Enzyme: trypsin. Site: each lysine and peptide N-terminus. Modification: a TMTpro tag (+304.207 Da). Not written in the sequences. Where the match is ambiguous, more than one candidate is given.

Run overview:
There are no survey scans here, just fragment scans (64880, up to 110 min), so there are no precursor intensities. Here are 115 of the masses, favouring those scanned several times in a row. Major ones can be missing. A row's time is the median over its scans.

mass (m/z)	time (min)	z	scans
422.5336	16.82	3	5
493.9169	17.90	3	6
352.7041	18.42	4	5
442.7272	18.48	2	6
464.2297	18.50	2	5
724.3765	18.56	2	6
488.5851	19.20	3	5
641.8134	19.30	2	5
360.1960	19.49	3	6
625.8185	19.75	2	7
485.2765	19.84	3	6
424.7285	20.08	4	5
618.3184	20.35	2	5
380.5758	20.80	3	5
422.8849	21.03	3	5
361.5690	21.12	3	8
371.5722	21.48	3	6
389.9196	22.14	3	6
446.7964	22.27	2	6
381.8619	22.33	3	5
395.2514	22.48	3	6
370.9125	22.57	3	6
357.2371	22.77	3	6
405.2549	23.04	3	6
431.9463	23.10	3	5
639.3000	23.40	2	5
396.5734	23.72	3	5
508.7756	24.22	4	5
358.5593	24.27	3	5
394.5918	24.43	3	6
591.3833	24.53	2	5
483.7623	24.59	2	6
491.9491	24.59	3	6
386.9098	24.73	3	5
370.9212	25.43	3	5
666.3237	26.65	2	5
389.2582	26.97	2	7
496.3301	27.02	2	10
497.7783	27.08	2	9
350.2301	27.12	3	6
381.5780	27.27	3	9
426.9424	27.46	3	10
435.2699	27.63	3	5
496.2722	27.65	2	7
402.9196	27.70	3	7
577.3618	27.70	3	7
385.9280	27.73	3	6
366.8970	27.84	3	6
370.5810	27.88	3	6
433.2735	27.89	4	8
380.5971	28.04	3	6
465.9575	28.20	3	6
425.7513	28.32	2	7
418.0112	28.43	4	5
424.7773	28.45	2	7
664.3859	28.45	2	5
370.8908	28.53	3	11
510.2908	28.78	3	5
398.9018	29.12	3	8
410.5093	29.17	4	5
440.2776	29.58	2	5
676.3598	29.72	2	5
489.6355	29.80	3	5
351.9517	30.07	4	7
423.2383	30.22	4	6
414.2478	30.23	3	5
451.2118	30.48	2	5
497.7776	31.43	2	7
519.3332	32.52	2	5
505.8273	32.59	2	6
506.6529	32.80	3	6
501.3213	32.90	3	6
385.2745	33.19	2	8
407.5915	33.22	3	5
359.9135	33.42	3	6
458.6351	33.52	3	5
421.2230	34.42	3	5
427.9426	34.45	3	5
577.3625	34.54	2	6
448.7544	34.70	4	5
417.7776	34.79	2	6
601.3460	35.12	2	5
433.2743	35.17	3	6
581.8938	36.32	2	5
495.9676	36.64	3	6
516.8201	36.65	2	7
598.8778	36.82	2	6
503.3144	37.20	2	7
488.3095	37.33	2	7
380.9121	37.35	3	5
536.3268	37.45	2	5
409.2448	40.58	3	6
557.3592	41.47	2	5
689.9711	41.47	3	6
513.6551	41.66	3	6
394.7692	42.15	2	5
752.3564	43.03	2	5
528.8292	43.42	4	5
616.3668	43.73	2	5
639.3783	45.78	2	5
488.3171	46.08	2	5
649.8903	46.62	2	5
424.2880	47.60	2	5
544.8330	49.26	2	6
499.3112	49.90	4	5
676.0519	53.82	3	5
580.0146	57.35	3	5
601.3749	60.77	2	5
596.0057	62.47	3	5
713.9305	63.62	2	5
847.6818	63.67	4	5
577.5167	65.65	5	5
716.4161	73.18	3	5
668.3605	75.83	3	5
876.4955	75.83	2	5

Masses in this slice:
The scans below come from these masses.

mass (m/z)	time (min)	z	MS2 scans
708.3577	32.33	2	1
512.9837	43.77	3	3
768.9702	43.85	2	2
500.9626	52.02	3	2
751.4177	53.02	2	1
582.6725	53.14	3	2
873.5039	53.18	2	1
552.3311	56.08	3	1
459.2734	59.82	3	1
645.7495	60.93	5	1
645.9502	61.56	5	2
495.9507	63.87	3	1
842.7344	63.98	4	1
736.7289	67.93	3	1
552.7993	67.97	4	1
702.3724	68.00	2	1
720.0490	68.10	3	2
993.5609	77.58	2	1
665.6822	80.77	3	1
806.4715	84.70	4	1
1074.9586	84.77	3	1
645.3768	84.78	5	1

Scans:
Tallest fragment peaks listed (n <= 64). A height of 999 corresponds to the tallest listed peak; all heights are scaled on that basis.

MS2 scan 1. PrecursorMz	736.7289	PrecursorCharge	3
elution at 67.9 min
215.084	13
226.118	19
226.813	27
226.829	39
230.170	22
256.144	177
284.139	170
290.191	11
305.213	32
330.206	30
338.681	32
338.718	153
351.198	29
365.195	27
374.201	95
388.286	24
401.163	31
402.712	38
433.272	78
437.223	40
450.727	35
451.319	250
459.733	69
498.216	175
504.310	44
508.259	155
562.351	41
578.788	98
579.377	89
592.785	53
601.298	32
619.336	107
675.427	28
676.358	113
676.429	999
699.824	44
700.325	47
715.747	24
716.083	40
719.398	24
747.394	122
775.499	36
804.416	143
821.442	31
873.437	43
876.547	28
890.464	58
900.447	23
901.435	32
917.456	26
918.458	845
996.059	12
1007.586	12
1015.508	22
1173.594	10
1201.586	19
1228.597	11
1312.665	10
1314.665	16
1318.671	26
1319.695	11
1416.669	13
Explained peaks: y1 +K 451.319 | y2 +Q 579.377 | y2^2+ 290.191 | y3 +P 676.429 | y3^2+ 338.718 | y4 +V 775.499 | y5 +T 876.547 | y6 +M 1007.586 | b1 +Q 433.272 | b2 +A 504.310 | b3 +D 619.336 | b4 +G 676.358 | b5 +A 747.394 | b6 +G 804.416 | b7 +N 918.458 | b8 +P 1015.508 | b9 +W 1201.586 | y2-17 562.351 | y3-17^2+ 330.206 | b7-18 900.447 | b7-17 901.435 | a5 719.398 | a7 890.464 | a9 1173.594 | internal PQ 226.118 | internal PW-28 256.144 | internal PW 284.139 | tag ion 305.213
Putative peptide: QADGAGNPWMTVPQK
How sure: secure, 99%

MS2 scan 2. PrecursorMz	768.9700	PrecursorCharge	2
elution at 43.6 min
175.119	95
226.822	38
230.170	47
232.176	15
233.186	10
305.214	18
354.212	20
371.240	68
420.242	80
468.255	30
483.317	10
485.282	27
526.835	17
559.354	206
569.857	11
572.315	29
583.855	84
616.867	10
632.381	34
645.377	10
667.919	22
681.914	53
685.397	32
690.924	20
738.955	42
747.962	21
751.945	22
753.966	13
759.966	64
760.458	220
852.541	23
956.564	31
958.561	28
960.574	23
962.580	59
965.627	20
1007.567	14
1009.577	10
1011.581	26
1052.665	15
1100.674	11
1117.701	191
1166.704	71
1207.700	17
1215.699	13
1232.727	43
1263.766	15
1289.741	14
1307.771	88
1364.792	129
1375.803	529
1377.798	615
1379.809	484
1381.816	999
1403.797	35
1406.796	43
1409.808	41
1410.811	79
Explained peaks: y1 +R 175.119 | y3 +PV 371.240 | y4 +N 485.282 | y5 +S 572.315 | y6 +L 685.397 | y7 +K 1117.701 | y7^2+ 559.354 | b1 +D 420.242 | b2 +K 852.541 | b3 +L 965.627 | b4 +S 1052.665 | b4^2+ 526.835 | b5 +N 1166.704 | b5^2+ 583.855 | b6 +P 1263.766 | b6^2+ 632.381 | b7^2+ +V 681.914 | y3-17 354.212 | y4-17 468.255 | y7-17 1100.674 | precursor-18^2+ 759.966 | precursor-17^2+ 760.458 | tag ion 305.214
Putative peptide: DKLSNPVR
How sure: secure, 99%

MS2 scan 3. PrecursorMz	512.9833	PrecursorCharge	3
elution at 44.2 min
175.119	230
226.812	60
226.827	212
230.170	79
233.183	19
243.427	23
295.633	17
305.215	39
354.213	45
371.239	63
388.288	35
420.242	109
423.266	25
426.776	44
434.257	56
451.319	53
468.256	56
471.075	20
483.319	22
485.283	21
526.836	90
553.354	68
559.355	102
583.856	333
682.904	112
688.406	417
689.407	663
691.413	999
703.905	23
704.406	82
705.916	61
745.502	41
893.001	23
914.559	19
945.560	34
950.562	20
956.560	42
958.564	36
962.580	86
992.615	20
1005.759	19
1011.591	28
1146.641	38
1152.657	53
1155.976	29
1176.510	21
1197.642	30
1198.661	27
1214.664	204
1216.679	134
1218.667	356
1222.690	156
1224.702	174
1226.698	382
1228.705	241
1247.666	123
Same neutral mass as scan 2, in a different charge state. The peaks in common include scan 2's b1, b4^2+, b5^2+, y1, y3, y4 and y7^2+.
Explained peaks: y1 +R 175.119 | y3 +PV 371.239 | y4 +N 485.283 | y7^2+ +KLS 559.355 | b1 +D 420.242 | b2^2+ +K 426.776 | b3^2+ +L 483.319 | b4^2+ +S 526.836 | b5^2+ +N 583.856 | y3-17 354.213 | y4-17 468.256 | tag ion 305.215
Putative peptide: DKLSNPVR
How sure: secure, 99%

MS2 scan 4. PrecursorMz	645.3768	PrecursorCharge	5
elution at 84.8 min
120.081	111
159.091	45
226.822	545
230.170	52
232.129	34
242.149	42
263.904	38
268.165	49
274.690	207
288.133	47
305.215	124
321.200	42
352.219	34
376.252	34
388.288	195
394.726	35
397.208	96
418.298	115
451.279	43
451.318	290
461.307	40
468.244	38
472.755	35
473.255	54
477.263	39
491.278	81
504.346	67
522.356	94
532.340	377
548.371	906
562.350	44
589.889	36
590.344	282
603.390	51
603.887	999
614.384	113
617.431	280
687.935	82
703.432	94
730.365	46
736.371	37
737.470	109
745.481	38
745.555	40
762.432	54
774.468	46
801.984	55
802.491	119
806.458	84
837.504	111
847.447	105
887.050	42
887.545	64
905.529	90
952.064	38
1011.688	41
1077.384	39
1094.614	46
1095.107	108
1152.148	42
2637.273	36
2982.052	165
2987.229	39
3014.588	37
Explained peaks: y1 +K 451.318 | y2 +P 548.371 | y2^2+ 274.690 | b1 +A 376.252 | b2 +D 491.278 | b3 +V 590.344 | b4 +L 703.432 | b5 +A 774.468 | b6^2+ +K 603.887 | b8^2+ +PA 687.935 | b9^2+ +V 737.470 | b10^2+ +E 801.984 | b11^2+ +A 837.504 | b12^2+ +V 887.050 | b16^2+ 1094.614 | y5-17 905.529 | a3 562.350 | internal IQ 242.149 | internal PAV 268.165 | internal PAVE 397.208 | internal PAVEA 468.244 | internal AK 504.346 | internal LAK 617.431 | Imm-F 120.081 | tag ion 305.215 | b12^2+ iso1 887.545 | b16^2+ iso1 1095.107
Putative peptide: ADVLAKPAVEAVENGDIQFVPK
How sure: secure, 99%

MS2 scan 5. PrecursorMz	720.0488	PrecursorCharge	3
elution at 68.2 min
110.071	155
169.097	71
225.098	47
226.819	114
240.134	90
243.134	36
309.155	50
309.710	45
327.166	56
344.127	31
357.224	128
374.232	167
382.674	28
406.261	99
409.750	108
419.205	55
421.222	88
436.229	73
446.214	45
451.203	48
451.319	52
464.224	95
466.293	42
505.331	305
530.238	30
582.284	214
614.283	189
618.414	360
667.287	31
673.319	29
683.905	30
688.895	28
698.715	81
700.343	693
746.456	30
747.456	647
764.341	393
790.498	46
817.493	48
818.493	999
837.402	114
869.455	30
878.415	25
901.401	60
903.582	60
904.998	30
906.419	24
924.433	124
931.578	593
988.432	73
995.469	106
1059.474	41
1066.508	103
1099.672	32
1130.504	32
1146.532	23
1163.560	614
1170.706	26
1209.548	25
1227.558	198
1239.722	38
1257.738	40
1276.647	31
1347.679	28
Explained peaks: y3 +VM[Oxidation]R 421.222 | y5 +MD 667.287 | y6 +P 764.341 | y6^2+ 382.674 | y7 +H 901.401 | y7^2+ 451.203 | y8 +S 988.432 | y9 +A 1059.474 | y9^2+ 530.238 | y10 +A 1130.504 | y11 +P 1227.558 | y11^2+ 614.283 | b1 +T 406.261 | b2 +V 505.331 | b3 +L 618.414 | b4 +E 747.456 | b5 +A 818.493 | b6 +L 931.578 | b8 +PA 1099.672 | b9 +A 1170.706 | b10 +S 1257.738 | b14^2+ 869.455 | y3-64 357.224 | y6-64 700.343 | y7-64 837.402 | y7-64^2+ 419.205 | y8-64 924.433 | y9-64 995.469 | y10-64 1066.508 | y11-64 1163.560 | y11-18 1209.548 | y11-64^2+ 582.284 | y12-64 1276.647 | y13-64 1347.679 | b10-18 1239.722 | b11-18^2+ 688.895 | a5 790.498 | a6 903.582 | precursor-64^3+ 698.715 | internal PA 169.097 | internal SH 225.098 | internal PAA 240.134 | internal LE 243.134 | internal PAAS 327.166 | internal PMD 344.127 | internal PAASH 464.224 | Imm-H 110.071
Putative peptide: TVLEALPAASHPMDVM[Oxidation]R
How sure: secure, 98%

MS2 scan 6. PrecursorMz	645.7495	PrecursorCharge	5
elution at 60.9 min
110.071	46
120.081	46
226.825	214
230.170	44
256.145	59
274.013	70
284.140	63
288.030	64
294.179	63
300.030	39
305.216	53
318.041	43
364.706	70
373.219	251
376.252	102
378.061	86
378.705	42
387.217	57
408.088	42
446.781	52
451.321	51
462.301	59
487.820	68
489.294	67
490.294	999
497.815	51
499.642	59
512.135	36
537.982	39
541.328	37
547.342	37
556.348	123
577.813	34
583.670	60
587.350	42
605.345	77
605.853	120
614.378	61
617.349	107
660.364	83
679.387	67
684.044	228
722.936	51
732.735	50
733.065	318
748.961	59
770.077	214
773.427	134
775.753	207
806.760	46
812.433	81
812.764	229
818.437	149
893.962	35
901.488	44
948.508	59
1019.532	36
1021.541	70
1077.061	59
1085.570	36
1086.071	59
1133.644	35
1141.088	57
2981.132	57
Explained peaks: y1 +K 451.321 | y5^2+ 446.781 | y8^2+ +KGD 748.961 | y8^3+ 499.642 | y14^3+ 732.735 | b1 +A 376.252 | b2 +N 490.294 | b3 +P 587.350 | b4 +W 773.427 | b5 +Q 901.488 | a2 462.301 | Imm-H 110.071 | Imm-F 120.081 | tag ion 305.216
Putative peptide: ANPWQQFAETHNKGDRVEGK
How sure: probable, 90%

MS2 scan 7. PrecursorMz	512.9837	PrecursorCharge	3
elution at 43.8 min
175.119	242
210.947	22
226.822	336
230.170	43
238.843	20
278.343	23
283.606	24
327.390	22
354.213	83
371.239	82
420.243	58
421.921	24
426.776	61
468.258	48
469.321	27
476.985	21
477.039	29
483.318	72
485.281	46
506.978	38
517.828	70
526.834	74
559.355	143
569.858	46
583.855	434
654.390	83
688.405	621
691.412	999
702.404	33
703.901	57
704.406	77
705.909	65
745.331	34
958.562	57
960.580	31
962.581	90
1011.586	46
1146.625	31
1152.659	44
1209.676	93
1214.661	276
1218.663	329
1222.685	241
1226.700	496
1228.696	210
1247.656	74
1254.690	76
The same precursor as scan 3 and at about the same time. The peaks in common include that scan's b2^2+, b3^2+, b4^2+, b5^2+, y1, y3, y4 and y7^2+.
Explained peaks: y1 +R 175.119 | y3 +PV 371.239 | y4 +N 485.281 | y7^2+ +KLS 559.355 | b1 +D 420.243 | b2^2+ +K 426.776 | b3^2+ +L 483.318 | b4^2+ +S 526.834 | b5^2+ +N 583.855 | y3-17 354.213 | y4-17 468.258 | b4-18^2+ 517.828 | precursor-18^3+ 506.978
Putative peptide: DKLSNPVR
How sure: secure, 99%

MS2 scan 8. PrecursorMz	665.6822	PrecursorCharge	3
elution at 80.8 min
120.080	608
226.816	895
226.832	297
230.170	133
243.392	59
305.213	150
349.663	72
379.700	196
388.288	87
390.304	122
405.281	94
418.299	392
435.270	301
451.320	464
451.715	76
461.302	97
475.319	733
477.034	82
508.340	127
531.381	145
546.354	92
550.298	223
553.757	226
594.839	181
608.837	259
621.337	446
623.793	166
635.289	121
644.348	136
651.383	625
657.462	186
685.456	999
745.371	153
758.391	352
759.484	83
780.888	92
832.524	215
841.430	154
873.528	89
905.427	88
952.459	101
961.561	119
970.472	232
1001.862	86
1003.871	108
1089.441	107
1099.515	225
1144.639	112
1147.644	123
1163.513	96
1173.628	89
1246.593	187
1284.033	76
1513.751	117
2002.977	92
Explained peaks: y3 +LFR 435.270 | y4 +D 550.298 | y5 +A 621.337 | y6 +H 758.391 | y6^2+ 379.700 | y7 +M[Oxidation] 905.427 | y9 +EE 1163.513 | b1 +I 418.299 | b2 +G 475.319 | b4 +PL 685.456 | b5 +F 832.524 | b6 +E 961.561 | b11^2+ 780.888 | y7-64 841.430 | y8-64 970.472 | y9-64 1099.515 | y13-64 1513.751 | a1 390.304 | a4 657.462 | precursor-64^3+ 644.348 | Imm-F 120.080 | tag ion 305.213
Putative peptide: IGPLFEEM[Oxidation]HADLFR
How sure: secure, 99%

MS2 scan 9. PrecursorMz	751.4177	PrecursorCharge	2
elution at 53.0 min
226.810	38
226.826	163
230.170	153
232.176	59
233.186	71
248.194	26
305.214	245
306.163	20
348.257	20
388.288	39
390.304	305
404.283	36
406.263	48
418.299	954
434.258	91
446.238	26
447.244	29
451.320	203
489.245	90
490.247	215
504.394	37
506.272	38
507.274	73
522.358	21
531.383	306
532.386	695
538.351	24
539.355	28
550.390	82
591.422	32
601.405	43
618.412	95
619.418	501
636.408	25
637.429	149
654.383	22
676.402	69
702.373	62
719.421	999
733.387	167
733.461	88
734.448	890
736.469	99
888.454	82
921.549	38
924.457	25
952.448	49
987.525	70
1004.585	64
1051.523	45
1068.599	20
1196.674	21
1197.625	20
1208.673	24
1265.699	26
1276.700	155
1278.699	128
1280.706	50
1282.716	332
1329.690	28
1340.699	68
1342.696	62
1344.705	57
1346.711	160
Explained peaks: y1 +K 451.320 | y2 +V 550.390 | y3 +W 736.469 | y5 +GQ 921.549 | b1 +E 434.258 | b5 952.448 | b6 +V 1051.523 | y6-64 1004.585 | b4-64 702.373 | b5-64 888.454 | b6-64 987.525 | a1 406.263 | a5 924.457 | precursor-64^2+ 719.421 | tag ion 305.214
Putative peptide: EM[Oxidation]GQWVK
How sure: probable, 90%

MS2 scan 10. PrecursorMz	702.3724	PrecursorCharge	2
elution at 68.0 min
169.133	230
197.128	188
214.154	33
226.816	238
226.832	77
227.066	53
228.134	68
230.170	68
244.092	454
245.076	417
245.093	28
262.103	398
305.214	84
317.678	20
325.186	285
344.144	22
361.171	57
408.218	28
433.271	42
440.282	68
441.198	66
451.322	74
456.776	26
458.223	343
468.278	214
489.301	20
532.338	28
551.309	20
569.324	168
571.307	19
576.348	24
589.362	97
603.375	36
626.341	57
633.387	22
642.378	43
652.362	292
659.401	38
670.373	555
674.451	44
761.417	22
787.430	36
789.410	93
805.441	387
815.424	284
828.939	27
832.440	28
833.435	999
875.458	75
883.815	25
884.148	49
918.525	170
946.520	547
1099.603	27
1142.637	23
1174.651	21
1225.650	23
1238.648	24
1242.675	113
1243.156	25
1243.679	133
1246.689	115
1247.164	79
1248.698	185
Explained peaks: y2 +QD 262.103 | y3 +V 361.171 | y4 +P 458.223 | y5 +I 571.307 | b1 +Y 468.278 | b2 +T 569.324 | b3 +T 670.373 | b4 +Y 833.435 | b5 +I 946.520 | b7 +PV 1142.637 | y2-18 244.092 | y2-17 245.076 | y3-17 344.144 | y4-17 441.198 | b2-18 551.309 | b3-18 652.362 | b4-18 815.424 | a1 440.282 | a3 642.378 | a4 805.441 | a5 918.525 | internal PV-28 169.133 | internal PV 197.128 | internal VQ 228.134 | internal PVQ 325.186 | tag ion 305.214
Putative peptide: YTTYIPVQD
How sure: secure, 99%

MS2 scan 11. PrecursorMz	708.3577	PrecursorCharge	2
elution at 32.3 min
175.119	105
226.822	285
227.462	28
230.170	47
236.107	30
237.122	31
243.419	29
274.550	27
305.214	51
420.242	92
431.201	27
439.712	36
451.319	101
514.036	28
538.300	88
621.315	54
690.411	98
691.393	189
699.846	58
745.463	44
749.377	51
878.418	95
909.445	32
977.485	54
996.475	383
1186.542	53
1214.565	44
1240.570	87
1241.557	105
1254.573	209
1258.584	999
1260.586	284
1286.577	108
Explained peaks: y1 +R 175.119 | y4 +VTY 538.300 | y7 +NQE 909.445 | y8 +S 996.475 | b1 +D 420.242 | b3 +SN 621.315 | b4 +Q 749.377 | b5 +E 878.418 | b6 +V 977.485 | precursor-17^2+ 699.846 | tag ion 305.214
Putative peptide: DSNQEVTYR
How sure: secure, 99%

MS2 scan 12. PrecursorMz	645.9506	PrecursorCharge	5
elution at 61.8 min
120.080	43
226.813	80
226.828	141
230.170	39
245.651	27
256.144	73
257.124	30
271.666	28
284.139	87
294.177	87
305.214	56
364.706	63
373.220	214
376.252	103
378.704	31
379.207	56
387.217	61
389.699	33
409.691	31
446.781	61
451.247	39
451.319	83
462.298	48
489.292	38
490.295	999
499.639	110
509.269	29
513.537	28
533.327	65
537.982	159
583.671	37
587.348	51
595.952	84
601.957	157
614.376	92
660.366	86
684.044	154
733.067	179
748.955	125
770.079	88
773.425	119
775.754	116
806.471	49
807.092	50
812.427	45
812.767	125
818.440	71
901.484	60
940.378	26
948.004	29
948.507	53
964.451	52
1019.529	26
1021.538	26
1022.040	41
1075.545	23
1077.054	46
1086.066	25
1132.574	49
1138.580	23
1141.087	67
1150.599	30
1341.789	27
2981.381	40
Relative to scan 6, the neutral mass is about 1.01 Da heavier. The peaks in common include that scan's b2, b3, b4, b5, y1, y5^2+, y8^2+ and y8^3+. Moved by the same mass, divided by the ion's charge: that scan's y14^3+ to 733.067.
Explained peaks: y1 +K 451.319 | y5^2+ 446.781 | y8^2+ +KGD 748.955 | y8^3+ 499.639 | y9^2+ +N[Deamidated] 806.471 | y9^3+ 537.982 | y10^3+ +H 583.671 | y12^3+ +ET 660.366 | y13^3+ +A 684.044 | y14^3+ +F 733.067 | y15^3+ +Q 775.754 | y16^3+ +Q 818.440 | b1 +A 376.252 | b2 +N 490.295 | b3 +P 587.348 | b4 +W 773.425 | b5 +Q 901.484 | a2 462.298 | internal PW-28 256.144 | internal QQ 257.124 | internal PW 284.139 | Imm-F 120.080 | tag ion 305.214
Putative peptide: ANPWQQFAETHN[Deamidated]KGDRVEGK
How sure: secure, 98%

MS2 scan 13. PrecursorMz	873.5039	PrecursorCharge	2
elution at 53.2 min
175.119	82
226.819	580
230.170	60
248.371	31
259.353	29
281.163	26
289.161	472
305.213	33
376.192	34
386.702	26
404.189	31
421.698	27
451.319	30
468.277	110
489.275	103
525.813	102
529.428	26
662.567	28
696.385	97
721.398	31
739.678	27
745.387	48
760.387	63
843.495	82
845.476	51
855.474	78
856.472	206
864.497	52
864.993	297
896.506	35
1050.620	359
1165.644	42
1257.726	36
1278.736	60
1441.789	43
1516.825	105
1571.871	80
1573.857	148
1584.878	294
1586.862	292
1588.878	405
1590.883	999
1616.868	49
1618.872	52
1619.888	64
Explained peaks: y1 +R 175.119 | y2 +N 289.161 | y3 +S 376.192 | y4 +L 489.275 | y6 +KE 1050.620 | y6^2+ 525.813 | y7 +D 1165.644 | y8 +I 1278.736 | b1 +Y 468.277 | b3 +ID 696.385 | b5 +KE 1257.726 | b8 +LSN 1571.871 | precursor-18^2+ 864.497 | precursor-17^2+ 864.993 | tag ion 305.213
Putative peptide: YIDKELSNR
How sure: secure, 99%

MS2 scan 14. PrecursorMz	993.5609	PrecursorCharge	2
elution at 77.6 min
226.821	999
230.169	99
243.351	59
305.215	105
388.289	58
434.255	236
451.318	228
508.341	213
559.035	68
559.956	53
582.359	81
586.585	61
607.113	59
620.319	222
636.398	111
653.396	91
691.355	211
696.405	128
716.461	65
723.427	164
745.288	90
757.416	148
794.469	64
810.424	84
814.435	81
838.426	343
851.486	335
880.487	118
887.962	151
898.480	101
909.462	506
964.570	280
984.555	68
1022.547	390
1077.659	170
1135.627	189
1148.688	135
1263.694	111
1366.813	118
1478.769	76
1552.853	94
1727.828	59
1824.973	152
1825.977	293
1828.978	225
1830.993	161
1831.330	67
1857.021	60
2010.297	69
Explained peaks: y1 +K 451.318 | y2 +G 508.341 | y4 +GA 636.398 | y5 +S 723.427 | y6 +A 794.469 | y7 +G 851.486 | y8 +L 964.570 | y9 +I 1077.659 | y10 +A 1148.688 | y12 +AF 1366.813 | y14 +GE 1552.853 | b1 +E 434.255 | b3 +GE 620.319 | b4 +A 691.355 | b5 +F 838.426 | b6 +A 909.462 | b7 +I 1022.547 | b8 +L 1135.627 | b10 +GA 1263.694 | b13 +SGA 1478.769 | a5 810.424 | precursor-18^2+ 984.555 | tag ion 305.215
Putative peptide: EGEAFAILGASGAGK
How sure: secure, 99%

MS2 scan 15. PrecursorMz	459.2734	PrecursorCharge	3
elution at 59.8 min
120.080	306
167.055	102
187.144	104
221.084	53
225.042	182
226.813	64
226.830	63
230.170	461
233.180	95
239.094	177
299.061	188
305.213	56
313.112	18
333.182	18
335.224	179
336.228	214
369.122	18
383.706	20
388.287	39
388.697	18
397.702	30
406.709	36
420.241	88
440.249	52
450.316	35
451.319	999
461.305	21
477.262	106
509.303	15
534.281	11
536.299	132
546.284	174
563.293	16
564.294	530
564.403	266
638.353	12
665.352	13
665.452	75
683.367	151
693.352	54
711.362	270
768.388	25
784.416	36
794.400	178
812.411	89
Explained peaks: y1 +K 451.319 | y2 +I 564.403 | y3 +T 665.452 | b1 +D 420.241 | b2 +G 477.262 | b3 +S 564.294 | b4 +F 711.362 | b5 +T 812.411 | b3-18 546.284 | b4-18 693.352 | b5-18 794.400 | a3 536.299 | a4 683.367 | a5 784.416 | Imm-F 120.080 | tag ion 305.213
Putative peptide: DGSFTIK
How sure: probable, 90%
Competing matches: DGSFTLK [outside chance, 10%]

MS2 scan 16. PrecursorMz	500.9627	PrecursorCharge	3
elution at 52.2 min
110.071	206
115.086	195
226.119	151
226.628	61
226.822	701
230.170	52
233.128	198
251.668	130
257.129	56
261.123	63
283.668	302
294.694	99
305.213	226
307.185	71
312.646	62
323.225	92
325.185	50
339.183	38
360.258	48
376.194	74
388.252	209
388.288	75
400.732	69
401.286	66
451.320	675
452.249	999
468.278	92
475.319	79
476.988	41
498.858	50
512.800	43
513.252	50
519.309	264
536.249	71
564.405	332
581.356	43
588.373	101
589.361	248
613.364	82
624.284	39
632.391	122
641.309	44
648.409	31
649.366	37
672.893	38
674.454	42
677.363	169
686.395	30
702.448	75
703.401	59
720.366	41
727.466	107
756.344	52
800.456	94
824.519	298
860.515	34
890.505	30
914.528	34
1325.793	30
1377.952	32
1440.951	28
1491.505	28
Explained peaks: y1 +K 451.320 | y2 +I 564.405 | y3 +Y 727.466 | y4 +P 824.519 | b1 +M[Oxidation] 452.249 | b3 +PQ 677.363 | y5-17^2+ 468.278 | b3-64 613.364 | a3 649.366 | tag ion 305.213
Putative peptide: M[Oxidation]PQPYIK
How sure: secure, 99%

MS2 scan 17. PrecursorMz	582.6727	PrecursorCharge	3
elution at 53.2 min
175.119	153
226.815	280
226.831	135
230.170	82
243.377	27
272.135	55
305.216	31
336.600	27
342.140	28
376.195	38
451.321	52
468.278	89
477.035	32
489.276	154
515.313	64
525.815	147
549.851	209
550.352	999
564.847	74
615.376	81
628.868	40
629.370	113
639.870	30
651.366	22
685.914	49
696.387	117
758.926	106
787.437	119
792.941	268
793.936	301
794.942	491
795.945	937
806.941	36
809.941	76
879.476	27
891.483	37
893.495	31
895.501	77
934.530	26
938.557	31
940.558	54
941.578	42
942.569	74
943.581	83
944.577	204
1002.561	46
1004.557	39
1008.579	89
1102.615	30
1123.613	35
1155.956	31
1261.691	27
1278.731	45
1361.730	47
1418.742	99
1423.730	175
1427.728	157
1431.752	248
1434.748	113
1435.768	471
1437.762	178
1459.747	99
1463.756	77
The same neutral mass as scan 13, at another charge and at about the same time. Recurring here: scan 13's b1, b3, y1, y3, y4, y6^2+ and y8.
Explained peaks: y1 +R 175.119 | y3 +SN 376.195 | y4 +L 489.276 | y6^2+ +KE 525.815 | y8 +ID 1278.731 | y8^2+ 639.870 | b1 +Y 468.278 | b3 +ID 696.387 | b4^2+ +K 564.847 | b5^2+ +E 629.370 | b6^2+ +L 685.914 | y2-17 272.135 | tag ion 305.216
Putative peptide: YIDKELSNR
How sure: probable, 90%

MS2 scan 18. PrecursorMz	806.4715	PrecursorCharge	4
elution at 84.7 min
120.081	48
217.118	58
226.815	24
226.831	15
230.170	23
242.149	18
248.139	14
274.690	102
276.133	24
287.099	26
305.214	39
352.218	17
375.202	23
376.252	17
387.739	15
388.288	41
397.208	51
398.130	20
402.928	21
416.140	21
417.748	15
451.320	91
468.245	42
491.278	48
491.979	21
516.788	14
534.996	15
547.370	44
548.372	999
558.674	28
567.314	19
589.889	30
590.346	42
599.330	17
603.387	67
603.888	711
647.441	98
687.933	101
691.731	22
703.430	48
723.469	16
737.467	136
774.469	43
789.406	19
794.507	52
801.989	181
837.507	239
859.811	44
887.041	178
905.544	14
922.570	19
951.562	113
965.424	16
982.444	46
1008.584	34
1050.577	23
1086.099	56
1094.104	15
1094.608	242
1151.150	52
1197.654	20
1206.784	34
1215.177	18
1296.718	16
Same neutral mass as scan 4, at another charge and at about the same time. The peaks in common include scan 4's b9^2+, b10^2+, b11^2+, b12^2+, b16^2+, y1, y2 and y2^2+.
Explained peaks: y1 +K 451.320 | y2 +P 548.372 | y2^2+ 274.690 | y3 +V 647.441 | y4 +F 794.507 | y5 +Q 922.570 | b1 +A 376.252 | b2 +D 491.278 | b3 +V 590.346 | b4 +L 703.430 | b5 +A 774.469 | b6^2+ +K 603.888 | b8^2+ +PA 687.933 | b9^2+ +V 737.467 | b10^2+ +E 801.989 | b11^2+ +A 837.507 | b12^2+ +V 887.041 | b13^2+ +E 951.562 | b14^2+ +N 1008.584 | b16^2+ +GD 1094.608 | b17^2+ +I 1151.150 | b18^2+ +Q 1215.177 | y5-17 905.544 | b16-17^2+ 1086.099 | internal IQ 242.149 | internal QF-28 248.139 | internal QF 276.133 | internal NGD 287.099 | internal QFV 375.202 | internal PAVE 397.208 | internal ENGD 416.140 | internal PAVEA 468.245 | internal PAVEAV 567.314 | Imm-F 120.081 | tag ion 305.214
Putative peptide: ADVLAKPAVEAVENGDIQFVPK
How sure: secure, 99%

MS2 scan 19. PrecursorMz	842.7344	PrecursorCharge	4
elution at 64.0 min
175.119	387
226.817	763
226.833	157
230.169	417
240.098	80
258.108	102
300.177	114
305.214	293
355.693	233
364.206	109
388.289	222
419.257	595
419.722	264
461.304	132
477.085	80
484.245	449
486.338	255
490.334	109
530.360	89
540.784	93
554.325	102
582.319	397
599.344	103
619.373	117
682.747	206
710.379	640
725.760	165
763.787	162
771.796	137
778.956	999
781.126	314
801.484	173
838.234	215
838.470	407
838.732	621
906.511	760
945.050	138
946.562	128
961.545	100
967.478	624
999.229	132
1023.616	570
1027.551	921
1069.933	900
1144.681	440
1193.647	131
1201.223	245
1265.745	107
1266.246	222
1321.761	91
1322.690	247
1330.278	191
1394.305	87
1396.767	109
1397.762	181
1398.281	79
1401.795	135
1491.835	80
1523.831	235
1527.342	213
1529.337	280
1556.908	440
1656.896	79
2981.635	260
Explained peaks: y1 +R 175.119 | y4 +LVV 486.338 | y9 1027.551 | y11 +PK 1556.908 | y11^2+ 778.956 | y13^2+ +GK 1023.616 | y13^3+ 682.747 | y14^3+ +E 725.760 | y15^2+ +L 1144.681 | y16^2+ +L 1201.223 | y17^2+ +E 1265.745 | b1 +N 419.257 | b2 +Y 582.319 | b3 +Q 710.379 | b5 +QE 967.478 | b7 +LL 1193.647 | b8 +E 1322.690 | b10^2+ +GK 906.511 | b12^3+ +PK 781.126 | b18^3+ 999.229 | a2 554.325 | precursor-18^4+ 838.234 | precursor-17^4+ 838.470 | internal QE-18 240.098 | internal QE 258.108 | internal GK 490.334 | internal KP 530.360 | internal EGK 619.373 | tag ion 305.214 | y17^2+ iso1 1266.246
Putative peptide: NYQQELLEGKPKPNNSELVVR
How sure: secure, 99%

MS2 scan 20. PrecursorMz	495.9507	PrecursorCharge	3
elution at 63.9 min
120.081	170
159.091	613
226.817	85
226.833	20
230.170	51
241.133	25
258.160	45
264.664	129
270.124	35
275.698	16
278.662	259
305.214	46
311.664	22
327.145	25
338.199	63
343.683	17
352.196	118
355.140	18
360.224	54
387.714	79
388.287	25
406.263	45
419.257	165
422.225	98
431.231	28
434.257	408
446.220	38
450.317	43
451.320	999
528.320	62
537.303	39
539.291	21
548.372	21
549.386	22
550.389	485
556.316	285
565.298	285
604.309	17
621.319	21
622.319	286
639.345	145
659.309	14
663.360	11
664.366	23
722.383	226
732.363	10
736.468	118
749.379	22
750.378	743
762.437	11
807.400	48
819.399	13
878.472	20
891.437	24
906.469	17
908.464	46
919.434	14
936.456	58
Against scan 9, this peptide measures about 15.99 Da lighter. Shared peaks include that scan's b1, y1, y2 and y3. Shifted by that mass: scan 9's b5 to 936.456.
Explained peaks: y1 +K 451.320 | y2 +V 550.389 | y2^2+ 275.698 | y3 +W 736.468 | b1 +E 434.257 | b2 +M 565.298 | b3 +G 622.319 | b4 +Q 750.378 | b5 +W 936.456 | y3-17^2+ 360.224 | b3-18 604.309 | b4-18 732.363 | b5-17 919.434 | a1 406.263 | a2 537.303 | a4 722.383 | a5 908.464 | Imm-W 159.091 | tag ion 305.214
Putative peptide: EMGQWVK
How sure: secure, 99%

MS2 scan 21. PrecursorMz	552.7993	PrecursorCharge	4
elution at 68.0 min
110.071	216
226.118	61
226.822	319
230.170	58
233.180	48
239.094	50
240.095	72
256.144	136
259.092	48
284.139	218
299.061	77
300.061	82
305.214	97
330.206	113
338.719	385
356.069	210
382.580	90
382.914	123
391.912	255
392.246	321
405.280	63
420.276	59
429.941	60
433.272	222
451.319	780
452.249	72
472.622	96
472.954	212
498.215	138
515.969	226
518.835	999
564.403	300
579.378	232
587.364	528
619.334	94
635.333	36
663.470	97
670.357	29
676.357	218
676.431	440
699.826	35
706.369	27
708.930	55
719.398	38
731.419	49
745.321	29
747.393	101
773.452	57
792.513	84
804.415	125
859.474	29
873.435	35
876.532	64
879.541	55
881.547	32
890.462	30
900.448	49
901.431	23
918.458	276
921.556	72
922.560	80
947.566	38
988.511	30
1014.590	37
The same neutral mass as scan 1, in a different charge state and at about the same time. Shared peaks include that scan's b4, b5, b6, b7, y1, y2, y3 and y3^2+.
Explained peaks: y1 +K 451.319 | y2 +Q 579.378 | y3 +P 676.431 | y3^2+ 338.719 | b1 +Q 433.272 | b3 +AD 619.334 | b4 +G 676.357 | b5 +A 747.393 | b6 +G 804.415 | b7 +N 918.458 | y3-17^2+ 330.206 | b7-18 900.448 | b7-17 901.431 | a1 405.280 | a5 719.398 | a7 890.462 | tag ion 305.214
Putative peptide: QADGAGNPWMTVPQK
How sure: secure, 99%

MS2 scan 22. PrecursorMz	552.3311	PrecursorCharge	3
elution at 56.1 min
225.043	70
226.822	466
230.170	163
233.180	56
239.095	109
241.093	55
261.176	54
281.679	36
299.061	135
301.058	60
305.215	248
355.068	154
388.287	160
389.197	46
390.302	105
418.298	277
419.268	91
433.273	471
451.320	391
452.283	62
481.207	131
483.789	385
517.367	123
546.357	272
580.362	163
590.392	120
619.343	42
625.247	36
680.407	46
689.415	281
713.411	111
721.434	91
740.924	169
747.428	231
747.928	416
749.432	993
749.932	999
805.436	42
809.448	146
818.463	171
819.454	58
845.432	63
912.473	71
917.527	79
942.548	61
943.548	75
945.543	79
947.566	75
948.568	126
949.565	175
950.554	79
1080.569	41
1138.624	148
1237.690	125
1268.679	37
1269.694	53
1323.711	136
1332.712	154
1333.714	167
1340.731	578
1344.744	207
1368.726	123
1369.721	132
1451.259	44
Explained peaks: y4^2+ 419.268 | y5^2+ +E 483.789 | y7 +GD 1138.624 | y8 +V 1237.690 | y8^2+ 619.343 | b1 +L 418.298 | b2 +V 517.367 | b4 +GD 689.415 | b5 +E 818.463 | b6 +V 917.527 | y2-17 590.392 | y3-17 721.434 | y5-18 948.568 | a1 390.302 | tag ion 305.215
Putative peptide: LVGDEVMKR
How sure: secure, 99%

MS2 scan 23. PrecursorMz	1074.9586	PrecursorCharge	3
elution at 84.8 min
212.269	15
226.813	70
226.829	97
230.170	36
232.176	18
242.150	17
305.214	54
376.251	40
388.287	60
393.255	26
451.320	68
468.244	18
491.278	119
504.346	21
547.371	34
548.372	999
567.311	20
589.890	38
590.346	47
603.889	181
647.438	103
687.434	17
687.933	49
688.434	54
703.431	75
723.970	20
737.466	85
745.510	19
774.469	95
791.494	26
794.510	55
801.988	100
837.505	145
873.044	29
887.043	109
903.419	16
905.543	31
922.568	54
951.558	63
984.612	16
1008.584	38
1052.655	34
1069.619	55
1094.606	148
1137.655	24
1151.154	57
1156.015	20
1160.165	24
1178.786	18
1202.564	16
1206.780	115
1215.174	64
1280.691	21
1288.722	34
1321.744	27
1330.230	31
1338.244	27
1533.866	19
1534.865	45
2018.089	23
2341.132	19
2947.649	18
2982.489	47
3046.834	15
Same neutral mass as scan 18, in a different charge state and at about the same time. Shared peaks include that scan's b16^2+, b17^2+, b18^2+, y1, y2, y3, y4 and y5.
Explained peaks: y1 +K 451.320 | y2 +P 548.372 | y3 +V 647.438 | y4 +F 794.510 | y5 +Q 922.568 | y9 1321.744 | b1 +A 376.251 | b2 +D 491.278 | b3 +V 590.346 | b4 +L 703.431 | b5 +A 774.469 | b6^2+ +K 603.889 | b8^2+ +PA 687.933 | b9^2+ +V 737.466 | b10^2+ +E 801.988 | b11^2+ +A 837.505 | b12^2+ +V 887.043 | b13^2+ +E 951.558 | b14^2+ +N 1008.584 | b16^2+ +GD 1094.606 | b17^2+ +I 1151.154 | b18^2+ +Q 1215.174 | b19^2+ +F 1288.722 | b20^2+ +V 1338.244 | y5-17 905.543 | internal IQ 242.150 | internal PAVEA 468.244 | internal AK 504.346 | internal PAVEAV 567.311 | tag ion 305.214 | b8^2+ iso1 688.434
Putative peptide: ADVLAKPAVEAVENGDIQFVPK
How sure: secure, 99%

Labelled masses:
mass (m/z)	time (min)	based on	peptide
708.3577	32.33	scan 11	DSNQEVTYR
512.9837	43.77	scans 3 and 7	DKLSNPVR
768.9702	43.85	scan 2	DKLSNPVR
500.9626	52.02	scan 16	M[Oxidation]PQPYIK
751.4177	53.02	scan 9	EM[Oxidation]GQWVK
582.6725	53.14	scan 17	YIDKELSNR
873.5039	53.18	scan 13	YIDKELSNR
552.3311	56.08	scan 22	LVGDEVMKR
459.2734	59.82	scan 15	DGSFTIK
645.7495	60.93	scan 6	ANPWQQFAETHNKGDRVEGK
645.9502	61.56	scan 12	ANPWQQFAETHN[Deamidated]KGDRVEGK
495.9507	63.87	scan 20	EMGQWVK
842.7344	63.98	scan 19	NYQQELLEGKPKPNNSELVVR
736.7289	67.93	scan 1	QADGAGNPWMTVPQK
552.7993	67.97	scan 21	QADGAGNPWMTVPQK
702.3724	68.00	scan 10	YTTYIPVQD
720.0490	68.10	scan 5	TVLEALPAASHPMDVM[Oxidation]R
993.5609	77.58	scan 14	EGEAFAILGASGAGK
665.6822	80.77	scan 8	IGPLFEEM[Oxidation]HADLFR
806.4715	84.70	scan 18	ADVLAKPAVEAVENGDIQFVPK
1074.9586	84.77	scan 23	ADVLAKPAVEAVENGDIQFVPK
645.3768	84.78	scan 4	ADVLAKPAVEAVENGDIQFVPK